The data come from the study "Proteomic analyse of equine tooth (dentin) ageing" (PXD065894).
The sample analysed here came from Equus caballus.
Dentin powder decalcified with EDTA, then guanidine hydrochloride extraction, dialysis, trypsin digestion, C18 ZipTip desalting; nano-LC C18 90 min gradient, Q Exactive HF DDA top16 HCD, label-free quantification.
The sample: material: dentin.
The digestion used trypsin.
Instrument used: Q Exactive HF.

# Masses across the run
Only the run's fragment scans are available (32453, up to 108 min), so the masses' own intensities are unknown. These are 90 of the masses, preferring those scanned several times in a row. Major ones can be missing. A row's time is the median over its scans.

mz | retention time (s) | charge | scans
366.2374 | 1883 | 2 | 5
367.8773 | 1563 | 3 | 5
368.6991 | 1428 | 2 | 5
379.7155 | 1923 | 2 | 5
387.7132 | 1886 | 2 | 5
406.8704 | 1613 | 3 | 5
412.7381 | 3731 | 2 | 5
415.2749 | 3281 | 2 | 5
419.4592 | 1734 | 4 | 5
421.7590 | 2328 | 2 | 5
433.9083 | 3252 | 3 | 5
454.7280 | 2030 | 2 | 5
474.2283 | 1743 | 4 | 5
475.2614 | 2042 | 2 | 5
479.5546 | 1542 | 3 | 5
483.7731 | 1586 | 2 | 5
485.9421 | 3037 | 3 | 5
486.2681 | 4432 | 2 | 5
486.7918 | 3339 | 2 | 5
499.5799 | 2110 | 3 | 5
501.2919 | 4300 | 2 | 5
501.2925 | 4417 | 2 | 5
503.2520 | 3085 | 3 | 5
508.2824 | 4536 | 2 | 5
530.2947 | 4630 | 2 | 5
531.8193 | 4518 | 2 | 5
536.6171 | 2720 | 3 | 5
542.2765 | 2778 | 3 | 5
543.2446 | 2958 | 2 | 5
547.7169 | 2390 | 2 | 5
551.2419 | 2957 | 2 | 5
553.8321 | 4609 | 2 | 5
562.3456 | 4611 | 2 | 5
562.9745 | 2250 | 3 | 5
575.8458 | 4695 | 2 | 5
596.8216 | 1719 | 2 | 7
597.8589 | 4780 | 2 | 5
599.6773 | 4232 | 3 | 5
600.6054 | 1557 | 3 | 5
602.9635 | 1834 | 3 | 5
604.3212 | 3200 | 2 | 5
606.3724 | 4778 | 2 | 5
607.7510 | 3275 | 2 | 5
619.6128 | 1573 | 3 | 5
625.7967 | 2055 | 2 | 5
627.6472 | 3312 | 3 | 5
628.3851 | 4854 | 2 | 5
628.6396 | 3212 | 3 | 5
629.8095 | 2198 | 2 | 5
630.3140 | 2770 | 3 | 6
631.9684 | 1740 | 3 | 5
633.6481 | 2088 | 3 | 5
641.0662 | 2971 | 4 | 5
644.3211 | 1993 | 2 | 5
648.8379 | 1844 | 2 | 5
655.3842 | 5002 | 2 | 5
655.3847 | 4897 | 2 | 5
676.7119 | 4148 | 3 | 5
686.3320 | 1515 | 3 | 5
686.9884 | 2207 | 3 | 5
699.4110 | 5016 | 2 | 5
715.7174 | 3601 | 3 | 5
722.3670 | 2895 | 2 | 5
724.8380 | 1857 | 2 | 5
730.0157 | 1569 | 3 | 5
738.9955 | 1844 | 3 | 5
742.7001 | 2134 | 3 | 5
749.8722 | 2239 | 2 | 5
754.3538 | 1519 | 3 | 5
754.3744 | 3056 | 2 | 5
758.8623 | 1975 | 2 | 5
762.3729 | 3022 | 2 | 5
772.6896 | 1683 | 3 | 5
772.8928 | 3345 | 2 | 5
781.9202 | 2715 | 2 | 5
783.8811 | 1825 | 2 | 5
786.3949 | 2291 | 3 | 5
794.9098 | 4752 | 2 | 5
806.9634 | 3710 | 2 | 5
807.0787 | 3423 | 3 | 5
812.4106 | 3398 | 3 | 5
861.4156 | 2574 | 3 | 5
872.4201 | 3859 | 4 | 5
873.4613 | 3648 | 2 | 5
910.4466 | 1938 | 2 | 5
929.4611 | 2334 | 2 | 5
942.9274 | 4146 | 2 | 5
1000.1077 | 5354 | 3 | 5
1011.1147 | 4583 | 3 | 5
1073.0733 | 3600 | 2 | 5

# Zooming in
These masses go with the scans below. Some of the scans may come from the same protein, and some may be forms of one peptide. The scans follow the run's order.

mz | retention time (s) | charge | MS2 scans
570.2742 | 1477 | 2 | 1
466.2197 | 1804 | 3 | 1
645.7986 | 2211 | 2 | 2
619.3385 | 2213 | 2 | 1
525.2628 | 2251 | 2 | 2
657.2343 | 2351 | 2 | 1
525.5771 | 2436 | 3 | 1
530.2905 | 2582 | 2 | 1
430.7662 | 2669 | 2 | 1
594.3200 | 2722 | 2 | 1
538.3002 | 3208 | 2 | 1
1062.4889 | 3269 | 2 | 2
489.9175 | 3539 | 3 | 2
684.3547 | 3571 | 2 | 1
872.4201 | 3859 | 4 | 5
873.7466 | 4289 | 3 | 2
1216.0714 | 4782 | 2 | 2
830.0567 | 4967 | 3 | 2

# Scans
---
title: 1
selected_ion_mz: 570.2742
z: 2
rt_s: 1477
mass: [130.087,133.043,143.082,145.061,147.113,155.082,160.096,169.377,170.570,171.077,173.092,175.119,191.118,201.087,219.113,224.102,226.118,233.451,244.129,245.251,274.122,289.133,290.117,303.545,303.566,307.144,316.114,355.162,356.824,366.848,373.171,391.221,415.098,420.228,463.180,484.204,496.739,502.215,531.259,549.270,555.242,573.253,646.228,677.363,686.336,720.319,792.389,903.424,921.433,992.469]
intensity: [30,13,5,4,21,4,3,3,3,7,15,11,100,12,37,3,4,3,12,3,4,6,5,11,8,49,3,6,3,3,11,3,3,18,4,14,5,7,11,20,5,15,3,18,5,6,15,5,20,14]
Assigned peaks: 147.113 (y1), 307.144 (y2), 420.228 (y3), 549.270 (y4), 677.363 (y5), 792.389 (y6), 921.433 (y7), 992.469 (y8), 496.739 (y8(2+)), 219.113 (b2), 463.180 (b4), 720.319 (b6), 130.087 (y1-NH3), 289.133 (y2-H2O), 290.117 (y2-NH3), 531.259 (y4-H2O), 903.424 (y7-H2O), 191.118 (a2), 173.092 (internal-AE-CO), 201.087 (internal-AE), 244.129 (internal-DK), 274.122 (internal-IC[+57.0215]), 316.114 (internal-AED), 355.162 (internal-EDK-H2O), 373.171 (internal-EDK), 502.215 (internal-EDKE), 133.043 (imm C(cam))
Candidate: FAEDKEIC[+57.0215]K
Confidence: 99%
Other candidates: nothing close
Source protein: Albumin (ALB, P35747)

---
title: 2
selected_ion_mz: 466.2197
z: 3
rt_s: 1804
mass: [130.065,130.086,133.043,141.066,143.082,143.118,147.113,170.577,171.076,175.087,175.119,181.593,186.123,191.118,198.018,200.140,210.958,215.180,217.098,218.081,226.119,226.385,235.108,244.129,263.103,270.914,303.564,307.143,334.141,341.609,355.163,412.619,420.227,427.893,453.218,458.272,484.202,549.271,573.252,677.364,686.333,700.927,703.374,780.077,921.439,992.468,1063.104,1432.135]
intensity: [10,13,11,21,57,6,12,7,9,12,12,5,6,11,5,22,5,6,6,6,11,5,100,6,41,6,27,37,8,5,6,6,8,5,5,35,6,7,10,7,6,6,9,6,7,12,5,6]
Relative to scan 1, the neutral mass is about 257.10 Da heavier. Shared peaks include scan 1's y1, y2, y3, y4, y5, y7 and y8.
Assigned peaks: 147.113 (y1), 307.143 (y2), 420.227 (y3), 549.271 (y4), 677.364 (y5), 921.439 (y7), 992.468 (y8), 143.082 (b2), 130.086 (y1-NH3), 334.141 (internal-ADF), 133.043 (imm C(cam))
Candidate: AADFAEDKEIC[+57.0215]K
Confidence: 99%
Other candidates: nothing close
Source protein: Albumin (ALB, P35747)

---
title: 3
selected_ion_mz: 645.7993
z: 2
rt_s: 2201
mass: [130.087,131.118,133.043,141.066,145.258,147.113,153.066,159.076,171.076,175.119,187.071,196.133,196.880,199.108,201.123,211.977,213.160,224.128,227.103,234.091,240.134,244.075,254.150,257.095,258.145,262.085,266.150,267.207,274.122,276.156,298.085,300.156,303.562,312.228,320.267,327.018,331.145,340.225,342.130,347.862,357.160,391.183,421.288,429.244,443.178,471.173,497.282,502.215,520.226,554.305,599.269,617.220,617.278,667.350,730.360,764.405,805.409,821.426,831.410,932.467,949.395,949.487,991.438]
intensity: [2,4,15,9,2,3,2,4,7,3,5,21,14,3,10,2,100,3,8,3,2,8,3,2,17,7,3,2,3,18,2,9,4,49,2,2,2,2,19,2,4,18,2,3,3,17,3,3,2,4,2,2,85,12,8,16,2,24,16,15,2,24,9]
Assigned peaks: 147.113 (y1), 276.156 (y2), 391.183 (y3), 520.226 (y4), 617.278 (y5), 730.360 (y6), 831.410 (y7), 991.438 (y8), 187.071 (b2), 300.156 (b3), 130.087 (y1-NH3), 258.145 (y2-H2O), 502.215 (y4-H2O), 599.269 (y5-H2O), 159.076 (a2), 342.130 (internal-PED), 471.173 (internal-PEDE), 133.043 (imm C(cam))
Candidate: ADIC[+57.0215]TLPEDEK
Confidence: 99%
Other candidates: nothing close
Source protein: Albumin (ALB, P35747)

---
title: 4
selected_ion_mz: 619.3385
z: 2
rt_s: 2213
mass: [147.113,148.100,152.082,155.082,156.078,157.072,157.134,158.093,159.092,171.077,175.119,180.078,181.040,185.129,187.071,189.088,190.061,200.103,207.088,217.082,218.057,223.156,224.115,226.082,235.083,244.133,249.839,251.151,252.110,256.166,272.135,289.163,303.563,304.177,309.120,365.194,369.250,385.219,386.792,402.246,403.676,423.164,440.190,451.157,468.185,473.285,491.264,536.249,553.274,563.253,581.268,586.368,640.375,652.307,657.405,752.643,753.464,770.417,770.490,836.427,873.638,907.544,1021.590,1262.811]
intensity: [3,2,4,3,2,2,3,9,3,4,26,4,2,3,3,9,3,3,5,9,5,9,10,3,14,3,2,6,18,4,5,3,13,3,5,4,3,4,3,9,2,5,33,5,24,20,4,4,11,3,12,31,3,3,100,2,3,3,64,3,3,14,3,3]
Assigned peaks: 175.119 (y1), 289.163 (y2), 402.246 (y3), 473.285 (y4), 586.368 (y5), 657.405 (y6), 770.490 (y7), 907.544 (y8), 1021.590 (y9), 217.082 (b2), 468.185 (b4), 581.268 (b5), 652.307 (b6), 836.427 (b8), 158.093 (y1-NH3), 272.135 (y2-NH3), 385.219 (y3-NH3), 640.375 (y6-NH3), 753.464 (y7-NH3), 451.157 (b4-NH3), 563.253 (b5-H2O), 189.088 (a2), 440.190 (a4), 553.274 (a5), 157.134 (internal-LA-CO), 185.129 (internal-LA), 223.156 (internal-HL-CO), 224.115 (internal-NH-CO), 251.151 (internal-HL), 252.110 (internal-NH), 256.166 (internal-ALA), 365.194 (internal-NHL), 369.250 (internal-LALA)
Candidate: SENHLALALNR
Confidence: 99%
Other candidates: nothing close
Source protein: Albumin (ALB, P35747)

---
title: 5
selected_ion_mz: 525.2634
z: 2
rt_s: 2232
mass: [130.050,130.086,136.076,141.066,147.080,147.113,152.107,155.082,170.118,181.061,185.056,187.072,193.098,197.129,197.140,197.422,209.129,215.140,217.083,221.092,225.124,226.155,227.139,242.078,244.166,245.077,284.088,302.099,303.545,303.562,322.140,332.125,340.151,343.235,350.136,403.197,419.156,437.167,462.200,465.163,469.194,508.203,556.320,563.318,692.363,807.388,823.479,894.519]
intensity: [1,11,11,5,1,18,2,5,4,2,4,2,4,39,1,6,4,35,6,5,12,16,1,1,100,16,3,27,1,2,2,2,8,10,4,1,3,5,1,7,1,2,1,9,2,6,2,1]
Assigned peaks: 147.113 (y1), 244.166 (y2), 343.235 (y3), 563.318 (y5), 692.363 (y6), 807.388 (y7), 130.086 (y1-NH3), 226.155 (y2-H2O), 227.139 (y2-NH3), 225.124 (b2-H2O), 340.151 (b3-H2O), 469.194 (b4-H2O), 215.140 (a2), 187.072 (internal-EG), 193.098 (internal-GY-CO), 197.129 (internal-VP), 217.083 (internal-DE-CO), 221.092 (internal-GY), 245.077 (internal-DE), 284.088 (internal-DEG-H2O), 302.099 (internal-DEG), 332.125 (internal-EGY-H2O), 350.136 (internal-EGY), 465.163 (internal-DEGY), 136.076 (imm Y)
Candidate: ELDEGYVPK
Confidence: 99%
Other candidates: nothing close
Source protein: Albumin (ALB, P35747)

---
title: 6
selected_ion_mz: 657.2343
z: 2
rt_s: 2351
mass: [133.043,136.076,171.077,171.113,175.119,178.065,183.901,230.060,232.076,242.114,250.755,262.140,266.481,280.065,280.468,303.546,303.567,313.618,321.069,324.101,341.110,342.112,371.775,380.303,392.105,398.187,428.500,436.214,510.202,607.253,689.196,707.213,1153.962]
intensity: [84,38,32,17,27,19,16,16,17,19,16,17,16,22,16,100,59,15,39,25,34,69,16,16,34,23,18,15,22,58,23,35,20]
Assigned peaks: 342.112 (y2), 510.202 (y4), 607.253 (y5), 321.069 (b2), 392.105 (b3), 707.213 (b6), 324.101 (y2-H2O), 689.196 (b6-H2O), 133.043 (a1), 232.076 (internal-C[+57.0215]A), 136.076 (imm Y)
Candidate: C[+57.0215]C[+57.0215]AEADPPAC[+57.0215]Y
Confidence: 99%
Other candidates: nothing close
Source protein: Albumin (ALB, P35747)

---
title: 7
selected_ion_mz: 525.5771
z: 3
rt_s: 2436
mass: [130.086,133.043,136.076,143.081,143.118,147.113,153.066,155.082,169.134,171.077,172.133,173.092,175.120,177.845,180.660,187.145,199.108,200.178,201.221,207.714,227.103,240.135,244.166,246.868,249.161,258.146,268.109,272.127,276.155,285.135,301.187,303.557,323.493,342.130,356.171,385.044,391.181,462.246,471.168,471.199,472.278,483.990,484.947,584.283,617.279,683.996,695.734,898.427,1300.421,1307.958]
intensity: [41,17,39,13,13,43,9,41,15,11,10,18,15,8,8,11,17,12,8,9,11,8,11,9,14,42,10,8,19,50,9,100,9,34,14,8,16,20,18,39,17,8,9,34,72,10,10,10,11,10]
Relative to scan 3, this peptide measures about 284.13 Da heavier. The peaks in common include that scan's y1, y2, y3 and y5. Moved by the same mass: scan 3's b2 to 471.199 (b4 here), b3 to 584.283 (b5 here).
Assigned peaks: 147.113 (y1), 276.155 (y2), 391.181 (y3), 617.279 (y5), 285.135 (b2), 356.171 (b3), 471.199 (b4), 584.283 (b5), 130.086 (y1-NH3), 258.146 (y2-H2O), 342.130 (internal-PED), 133.043 (imm C(cam))
Candidate: FHADIC[+57.0215]TLPEDEK
Confidence: 99%
Other candidates: nothing close
Source protein: Albumin (ALB, P35747)

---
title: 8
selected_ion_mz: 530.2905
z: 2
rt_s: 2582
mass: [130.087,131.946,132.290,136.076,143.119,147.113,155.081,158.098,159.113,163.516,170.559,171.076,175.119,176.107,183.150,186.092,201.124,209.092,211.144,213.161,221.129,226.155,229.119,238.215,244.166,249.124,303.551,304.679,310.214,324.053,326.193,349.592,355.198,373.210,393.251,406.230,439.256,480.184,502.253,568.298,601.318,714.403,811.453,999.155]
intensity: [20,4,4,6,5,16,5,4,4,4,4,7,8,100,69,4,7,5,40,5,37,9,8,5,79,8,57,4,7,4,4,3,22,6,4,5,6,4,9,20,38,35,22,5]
Assigned peaks: 147.113 (y1), 244.166 (y2), 373.210 (y3), 502.253 (y4), 601.318 (y5), 714.403 (y6), 811.453 (y7), 406.230 (y7(2+)), 249.124 (b2), 130.087 (y1-NH3), 226.155 (y2-H2O), 355.198 (y3-H2O), 221.129 (a2), 183.150 (internal-PL-CO), 201.124 (internal-VE-CO), 211.144 (internal-PL), 213.161 (internal-LV), 229.119 (internal-VE), 310.214 (internal-PLV), 439.256 (internal-PLVE), 568.298 (internal-PLVEE)
Candidate: FTPLVEEPK
Confidence: 99%
Other candidates: nothing close
Source protein: Albumin (ALB, P35747)

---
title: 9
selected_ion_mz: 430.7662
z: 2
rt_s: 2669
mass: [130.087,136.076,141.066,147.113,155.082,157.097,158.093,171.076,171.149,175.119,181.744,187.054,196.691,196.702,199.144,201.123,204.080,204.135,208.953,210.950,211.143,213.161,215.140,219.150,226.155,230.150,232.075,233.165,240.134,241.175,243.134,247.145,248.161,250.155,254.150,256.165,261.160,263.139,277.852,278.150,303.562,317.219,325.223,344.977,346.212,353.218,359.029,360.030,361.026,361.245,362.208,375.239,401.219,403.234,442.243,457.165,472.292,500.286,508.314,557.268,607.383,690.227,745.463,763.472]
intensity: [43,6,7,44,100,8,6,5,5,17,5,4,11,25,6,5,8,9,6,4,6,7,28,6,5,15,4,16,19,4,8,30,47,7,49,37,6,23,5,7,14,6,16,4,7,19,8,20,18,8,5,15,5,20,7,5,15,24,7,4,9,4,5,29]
Assigned peaks: 147.113 (y1), 248.161 (y2), 361.245 (y3), 508.314 (y4), 607.383 (y5), 763.472 (y7), 155.082 (b2), 254.150 (b3), 353.218 (b4), 500.286 (b5), 130.087 (y1-NH3), 230.150 (y2-H2O), 745.463 (y7-H2O), 226.155 (a3), 325.223 (a4), 472.292 (a5), 157.097 (internal-GV), 171.149 (internal-VV-CO), 199.144 (internal-VV), 215.140 (internal-IT), 219.150 (internal-VF-CO), 233.165 (internal-FI-CO), 247.145 (internal-VF), 256.165 (internal-GVV), 261.160 (internal-FI), 346.212 (internal-VVF), 362.208 (internal-FIT), 403.234 (internal-GVVF)
Candidate: PGVVFITK
Confidence: 99%
Other candidates: nothing close
Source protein: C-C motif chemokine (F6PYM2)

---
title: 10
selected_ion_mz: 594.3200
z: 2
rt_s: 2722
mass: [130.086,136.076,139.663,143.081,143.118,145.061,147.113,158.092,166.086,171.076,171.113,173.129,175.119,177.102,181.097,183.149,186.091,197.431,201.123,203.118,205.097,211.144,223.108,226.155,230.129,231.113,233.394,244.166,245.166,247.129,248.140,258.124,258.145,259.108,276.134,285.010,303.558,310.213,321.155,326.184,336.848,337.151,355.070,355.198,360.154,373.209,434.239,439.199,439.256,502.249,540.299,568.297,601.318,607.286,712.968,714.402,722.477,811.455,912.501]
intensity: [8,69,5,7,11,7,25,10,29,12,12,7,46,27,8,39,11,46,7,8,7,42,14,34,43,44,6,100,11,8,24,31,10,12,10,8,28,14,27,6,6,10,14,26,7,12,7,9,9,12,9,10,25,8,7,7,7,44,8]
Compared with scan 8, the neutral mass is about 128.06 Da heavier. Recurring here: scan 8's y1, y2, y3, y4, y5, y6 and y7.
Assigned peaks: 147.113 (y1), 244.166 (y2), 373.209 (y3), 502.249 (y4), 601.318 (y5), 714.402 (y6), 811.455 (y7), 912.501 (y8), 276.134 (b2), 130.086 (y1-NH3), 226.155 (y2-H2O), 355.198 (y3-H2O), 258.124 (b2-H2O), 259.108 (b2-NH3), 360.154 (b3-NH3), 248.140 (a2), 310.213 (internal-PLV), 439.256 (internal-PLVE), 568.297 (internal-PLVEE)
Candidate: QFTPLVEEPK
Confidence: 99%
Other candidates: nothing close
Source protein: Albumin (ALB, P35747)

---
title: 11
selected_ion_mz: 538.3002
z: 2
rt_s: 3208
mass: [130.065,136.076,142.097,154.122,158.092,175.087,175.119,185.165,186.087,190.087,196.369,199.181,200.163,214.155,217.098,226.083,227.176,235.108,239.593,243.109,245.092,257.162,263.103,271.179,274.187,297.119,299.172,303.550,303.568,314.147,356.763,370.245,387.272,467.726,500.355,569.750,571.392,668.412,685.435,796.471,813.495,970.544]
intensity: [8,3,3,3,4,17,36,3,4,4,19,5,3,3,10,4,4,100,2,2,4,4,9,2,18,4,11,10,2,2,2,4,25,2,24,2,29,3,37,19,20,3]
Assigned peaks: 175.119 (y1), 274.187 (y2), 387.272 (y3), 500.355 (y4), 571.392 (y5), 685.435 (y6), 813.495 (y7), 263.103 (b2), 158.092 (y1-NH3), 257.162 (y2-NH3), 370.245 (y3-NH3), 668.412 (y6-NH3), 796.471 (y7-NH3), 245.092 (b2-H2O), 235.108 (a2), 186.087 (internal-NA), 199.181 (internal-LI-CO), 227.176 (internal-LI), 243.109 (internal-QN), 299.172 (internal-NAL), 314.147 (internal-QNA)
Candidate: DFQNALIVR
Confidence: 99%
Other candidates: nothing close
Source protein: Albumin (ALB, P35747)

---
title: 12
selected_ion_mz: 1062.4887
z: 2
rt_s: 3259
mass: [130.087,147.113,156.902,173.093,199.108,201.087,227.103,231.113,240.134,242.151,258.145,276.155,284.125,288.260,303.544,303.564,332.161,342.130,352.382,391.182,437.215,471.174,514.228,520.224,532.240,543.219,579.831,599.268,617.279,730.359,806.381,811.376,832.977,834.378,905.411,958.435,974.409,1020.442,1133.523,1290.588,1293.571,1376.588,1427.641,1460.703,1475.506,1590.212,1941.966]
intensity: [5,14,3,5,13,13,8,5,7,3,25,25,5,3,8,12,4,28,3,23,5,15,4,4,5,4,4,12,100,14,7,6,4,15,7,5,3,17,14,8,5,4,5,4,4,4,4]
Compared with scan 7, this peptide measures about 549.25 Da heavier. Recurring here: scan 7's y1, y2, y3 and y5. Shifted by that mass: that scan's b2 to 834.378 (b7 here), b3 to 905.411 (b8 here), b4 to 1020.442 (b9 here), b5 to 1133.523 (b10 here).
Assigned peaks: 147.113 (y1), 276.155 (y2), 391.182 (y3), 520.224 (y4), 617.279 (y5), 730.359 (y6), 1290.588 (y11), 1427.641 (y12), 201.087 (b2), 834.378 (b7), 905.411 (b8), 1020.442 (b9), 1133.523 (b10), 130.087 (y1-NH3), 258.145 (y2-H2O), 599.268 (y5-H2O), 974.409 (y8-NH3), 284.125 (b3-H2O), 532.240 (b5-H2O), 1376.588 (b12-H2O), 173.093 (a2), 806.381 (a7), 199.108 (internal-PE-CO), 227.103 (internal-PE), 342.130 (internal-PED), 437.215 (internal-HADI), 471.174 (internal-PEDE)
Candidate: AETFTFHADIC[+57.0215]TLPEDEK
Confidence: 99%
Other candidates: nothing close
Source protein: Albumin (ALB, P35747)

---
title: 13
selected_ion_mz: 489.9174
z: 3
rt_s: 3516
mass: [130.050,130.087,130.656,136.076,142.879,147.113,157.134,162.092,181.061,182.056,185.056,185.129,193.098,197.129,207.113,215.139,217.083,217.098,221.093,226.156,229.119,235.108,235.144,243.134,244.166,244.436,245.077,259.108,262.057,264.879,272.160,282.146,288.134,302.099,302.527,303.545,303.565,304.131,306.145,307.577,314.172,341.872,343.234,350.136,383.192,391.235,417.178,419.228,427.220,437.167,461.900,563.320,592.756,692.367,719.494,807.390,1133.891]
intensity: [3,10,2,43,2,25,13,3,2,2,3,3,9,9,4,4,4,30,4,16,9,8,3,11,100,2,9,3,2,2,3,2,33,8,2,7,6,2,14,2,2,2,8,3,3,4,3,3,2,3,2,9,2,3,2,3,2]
Against scan 5, the neutral mass is about 418.22 Da heavier. The peaks in common include that scan's y1, y2, y3, y5, y6 and y7.
Assigned peaks: 147.113 (y1), 244.166 (y2), 343.234 (y3), 563.320 (y5), 692.367 (y6), 807.390 (y7), 235.108 (b2), 306.145 (b3), 419.228 (b4), 130.087 (y1-NH3), 226.156 (y2-H2O), 217.098 (b2-H2O), 288.134 (b3-H2O), 207.113 (a2), 391.235 (a4), 157.134 (internal-AL-CO), 185.129 (internal-AL), 193.098 (internal-GY-CO), 197.129 (internal-VP), 215.139 (internal-LE-CO), 217.083 (internal-DE-CO), 221.093 (internal-GY), 229.119 (internal-LD), 243.134 (internal-LE), 245.077 (internal-DE), 272.160 (internal-SAL), 302.099 (internal-DEG), 314.172 (internal-ALE), 350.136 (internal-EGY), 136.076 (imm Y)
Candidate: FSALELDEGYVPK
Confidence: 99%
Other candidates: nothing close
Source protein: Albumin (ALB, P35747)

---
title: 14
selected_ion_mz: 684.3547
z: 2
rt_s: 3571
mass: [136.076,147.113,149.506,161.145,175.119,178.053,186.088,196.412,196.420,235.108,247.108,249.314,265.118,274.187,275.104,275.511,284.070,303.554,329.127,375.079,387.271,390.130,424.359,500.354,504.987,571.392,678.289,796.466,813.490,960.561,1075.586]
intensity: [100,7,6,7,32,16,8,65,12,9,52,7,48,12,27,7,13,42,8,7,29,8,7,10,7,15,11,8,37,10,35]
Compared with scan 11, the neutral mass is about 292.11 Da heavier. Recurring here: that scan's y1, y2, y3, y4, y5 and y7.
Assigned peaks: 175.119 (y1), 274.187 (y2), 387.271 (y3), 500.354 (y4), 571.392 (y5), 813.490 (y7), 960.561 (y8), 1075.586 (y9), 796.466 (y7-NH3), 275.104 (b2-H2O), 390.130 (b3-H2O), 265.118 (a2), 186.088 (internal-NA), 136.076 (imm Y)
Candidate: EYDFQNALIVR
Confidence: 99%
Other candidates: nothing close
Source protein: Albumin (ALB, P35747)

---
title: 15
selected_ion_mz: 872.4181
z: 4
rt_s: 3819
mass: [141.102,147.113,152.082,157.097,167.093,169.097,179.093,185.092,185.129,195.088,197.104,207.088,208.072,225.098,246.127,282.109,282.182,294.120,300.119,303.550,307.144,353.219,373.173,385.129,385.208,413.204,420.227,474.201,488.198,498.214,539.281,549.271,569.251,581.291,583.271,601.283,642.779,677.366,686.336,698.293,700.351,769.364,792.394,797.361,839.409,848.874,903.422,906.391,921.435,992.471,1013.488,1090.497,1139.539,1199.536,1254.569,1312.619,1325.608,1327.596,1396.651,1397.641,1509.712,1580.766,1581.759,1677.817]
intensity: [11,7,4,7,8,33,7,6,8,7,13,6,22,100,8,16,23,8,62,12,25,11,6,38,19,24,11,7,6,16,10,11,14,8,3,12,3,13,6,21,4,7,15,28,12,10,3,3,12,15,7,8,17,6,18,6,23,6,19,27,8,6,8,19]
Relative to scan 2, this peptide measures about 2090.01 Da heavier. Shared peaks include scan 2's y1, y2, y3, y4, y5, y7 and y8.
Assigned peaks: 147.113 (y1), 307.144 (y2), 420.227 (y3), 549.271 (y4), 677.366 (y5), 792.394 (y6), 921.435 (y7), 992.471 (y8), 1139.539 (y9), 1254.569 (y10), 1325.608 (y11), 1396.651 (y12), 1580.766 (y14), 1677.817 (y15), 839.409 (y15(2+)), 225.098 (b2), 385.129 (b3), 498.214 (b4), 569.251 (b5), 698.293 (b6), 797.361 (b7), 642.779 (b11(2+)), 1397.641 (b12), 848.874 (b15(2+)), 903.422 (y7-H2O), 207.088 (b2-H2O), 1581.759 (b29-H2O(2+)), 197.104 (a2), 769.364 (a7), 141.102 (internal-PA-CO), 157.097 (internal-PS-CO), 169.097 (internal-PA), 185.092 (internal-PS), 185.129 (internal-IA), 282.109 (internal-PSD-H2O), 282.182 (internal-LPA), 300.119 (internal-PSD), 353.219 (internal-PALA), 373.173 (internal-KED), 413.204 (internal-DLPS), 474.201 (internal-C[+57.0215]IAE), 488.198 (internal-KEDD), 539.281 (internal-PALAAD), 581.291 (internal-PSDLPA)
Candidate: SHC[+57.0215]IAEVKEDDLPSDLPALAADFAEDKEIC[+57.0215]K
Confidence: 99%
Other candidates: nothing close
Source protein: Albumin (ALB, P35747)

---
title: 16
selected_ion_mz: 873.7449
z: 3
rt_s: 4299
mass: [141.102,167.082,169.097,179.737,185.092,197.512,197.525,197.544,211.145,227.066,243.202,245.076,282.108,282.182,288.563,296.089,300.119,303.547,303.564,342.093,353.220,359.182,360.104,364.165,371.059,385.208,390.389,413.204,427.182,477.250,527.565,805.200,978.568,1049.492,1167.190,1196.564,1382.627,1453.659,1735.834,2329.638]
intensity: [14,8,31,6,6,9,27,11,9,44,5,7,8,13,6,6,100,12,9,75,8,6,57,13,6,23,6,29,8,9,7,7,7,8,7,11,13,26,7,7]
Assigned peaks: no assignments
Candidate: unassigned

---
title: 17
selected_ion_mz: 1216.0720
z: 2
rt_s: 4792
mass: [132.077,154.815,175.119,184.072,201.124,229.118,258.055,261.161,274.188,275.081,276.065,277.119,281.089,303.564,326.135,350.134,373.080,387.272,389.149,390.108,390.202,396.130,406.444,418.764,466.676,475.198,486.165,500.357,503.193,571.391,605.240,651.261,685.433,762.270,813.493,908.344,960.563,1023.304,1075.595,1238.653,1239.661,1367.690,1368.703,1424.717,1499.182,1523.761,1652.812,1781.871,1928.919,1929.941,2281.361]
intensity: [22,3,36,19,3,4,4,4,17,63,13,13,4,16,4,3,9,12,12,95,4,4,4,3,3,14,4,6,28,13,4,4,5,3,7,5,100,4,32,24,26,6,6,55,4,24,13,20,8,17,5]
Relative to scan 14, the neutral mass is about 1063.43 Da heavier. The peaks in common include scan 14's y1, y2, y3, y4, y5, y7, y8 and y9.
Assigned peaks: 175.119 (y1), 274.188 (y2), 387.272 (y3), 500.357 (y4), 571.391 (y5), 685.433 (y6), 813.493 (y7), 960.563 (y8), 1075.595 (y9), 1238.653 (y10), 1367.690 (y11), 1424.717 (y12), 1781.871 (y15), 275.081 (b2), 390.108 (b3), 503.193 (b4), 908.344 (b7), 258.055 (b2-NH3), 373.080 (b3-NH3), 486.165 (b4-NH3), 762.270 (b6-NH3), 475.198 (a4), 201.124 (internal-DL-CO), 229.118 (internal-DL), 261.161 (internal-LF), 276.065 (internal-C[+57.0215]D), 277.119 (internal-FE), 350.134 (internal-GEY), 389.149 (internal-C[+57.0215]DL), 390.202 (internal-LFE), 1239.661 (y10 isotope), 1368.703 (y11 isotope)
Candidate: NC[+57.0215]DLFEEVGEYDFQNALIVR
Confidence: 99%
Other candidates: nothing close
Source protein: Albumin (ALB, P35747)

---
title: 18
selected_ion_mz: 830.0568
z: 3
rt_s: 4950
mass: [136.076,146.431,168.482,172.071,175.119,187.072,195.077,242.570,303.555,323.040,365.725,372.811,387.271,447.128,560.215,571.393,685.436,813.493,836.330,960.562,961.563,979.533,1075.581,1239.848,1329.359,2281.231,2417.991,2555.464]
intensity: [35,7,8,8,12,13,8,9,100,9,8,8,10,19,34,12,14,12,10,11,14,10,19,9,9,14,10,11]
Compared with scan 17, the neutral mass is about 57.02 Da heavier. Shared peaks include that scan's y1, y3, y5, y6, y7, y8 and y9. Moved by the same mass: that scan's b3 to 447.128, b4 to 560.215.
Assigned peaks: 175.119 (y1), 387.271 (y3), 571.393 (y5), 685.436 (y6), 813.493 (y7), 960.562 (y8), 1075.581 (y9), 172.071 (b1), 447.128 (b3), 560.215 (b4), 836.330 (b6), 187.072 (internal-GE), 136.076 (imm Y)
Candidate: [+57.0215]-NC[+57.0215]DLFEEVGEYDFQNALIVR
Confidence: 90%
Other candidates: nothing close
Source protein: Albumin (ALB, P35747)

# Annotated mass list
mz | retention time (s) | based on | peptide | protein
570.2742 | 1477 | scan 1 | FAEDKEIC[+57.0215]K | ALB
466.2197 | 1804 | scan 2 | AADFAEDKEIC[+57.0215]K | ALB
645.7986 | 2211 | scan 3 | ADIC[+57.0215]TLPEDEK | ALB
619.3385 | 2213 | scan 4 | SENHLALALNR | ALB
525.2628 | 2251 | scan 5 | ELDEGYVPK | ALB
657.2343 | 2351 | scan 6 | C[+57.0215]C[+57.0215]AEADPPAC[+57.0215]Y | ALB
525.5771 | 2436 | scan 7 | FHADIC[+57.0215]TLPEDEK | ALB
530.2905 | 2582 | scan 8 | FTPLVEEPK | ALB
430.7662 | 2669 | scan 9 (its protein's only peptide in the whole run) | PGVVFITK | C-C motif chemokine (F6PYM2) (rests on one peptide)
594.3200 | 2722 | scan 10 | QFTPLVEEPK | ALB
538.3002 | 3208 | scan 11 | DFQNALIVR | ALB
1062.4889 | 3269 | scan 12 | AETFTFHADIC[+57.0215]TLPEDEK | ALB
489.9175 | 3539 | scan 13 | FSALELDEGYVPK | ALB
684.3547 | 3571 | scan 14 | EYDFQNALIVR | ALB
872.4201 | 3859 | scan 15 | SHC[+57.0215]IAEVKEDDLPSDLPALAADFAEDKEIC[+57.0215]K | ALB
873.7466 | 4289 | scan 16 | unassigned | -
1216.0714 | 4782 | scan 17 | NC[+57.0215]DLFEEVGEYDFQNALIVR | ALB
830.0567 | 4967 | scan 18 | [+57.0215]-NC[+57.0215]DLFEEVGEYDFQNALIVR | ALB

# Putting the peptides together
- Scans 1, 2, 3, 4, 5, 6, 7, 8, 10, 11, 12, 13, 14, 15, 17 and 18: 15 peptides of Albumin (ALB, P35747). These scans cover residues 310-340, 383-393, 399-408, 414-433, 472-482, 511-523 and 527-544 of its 607 residues.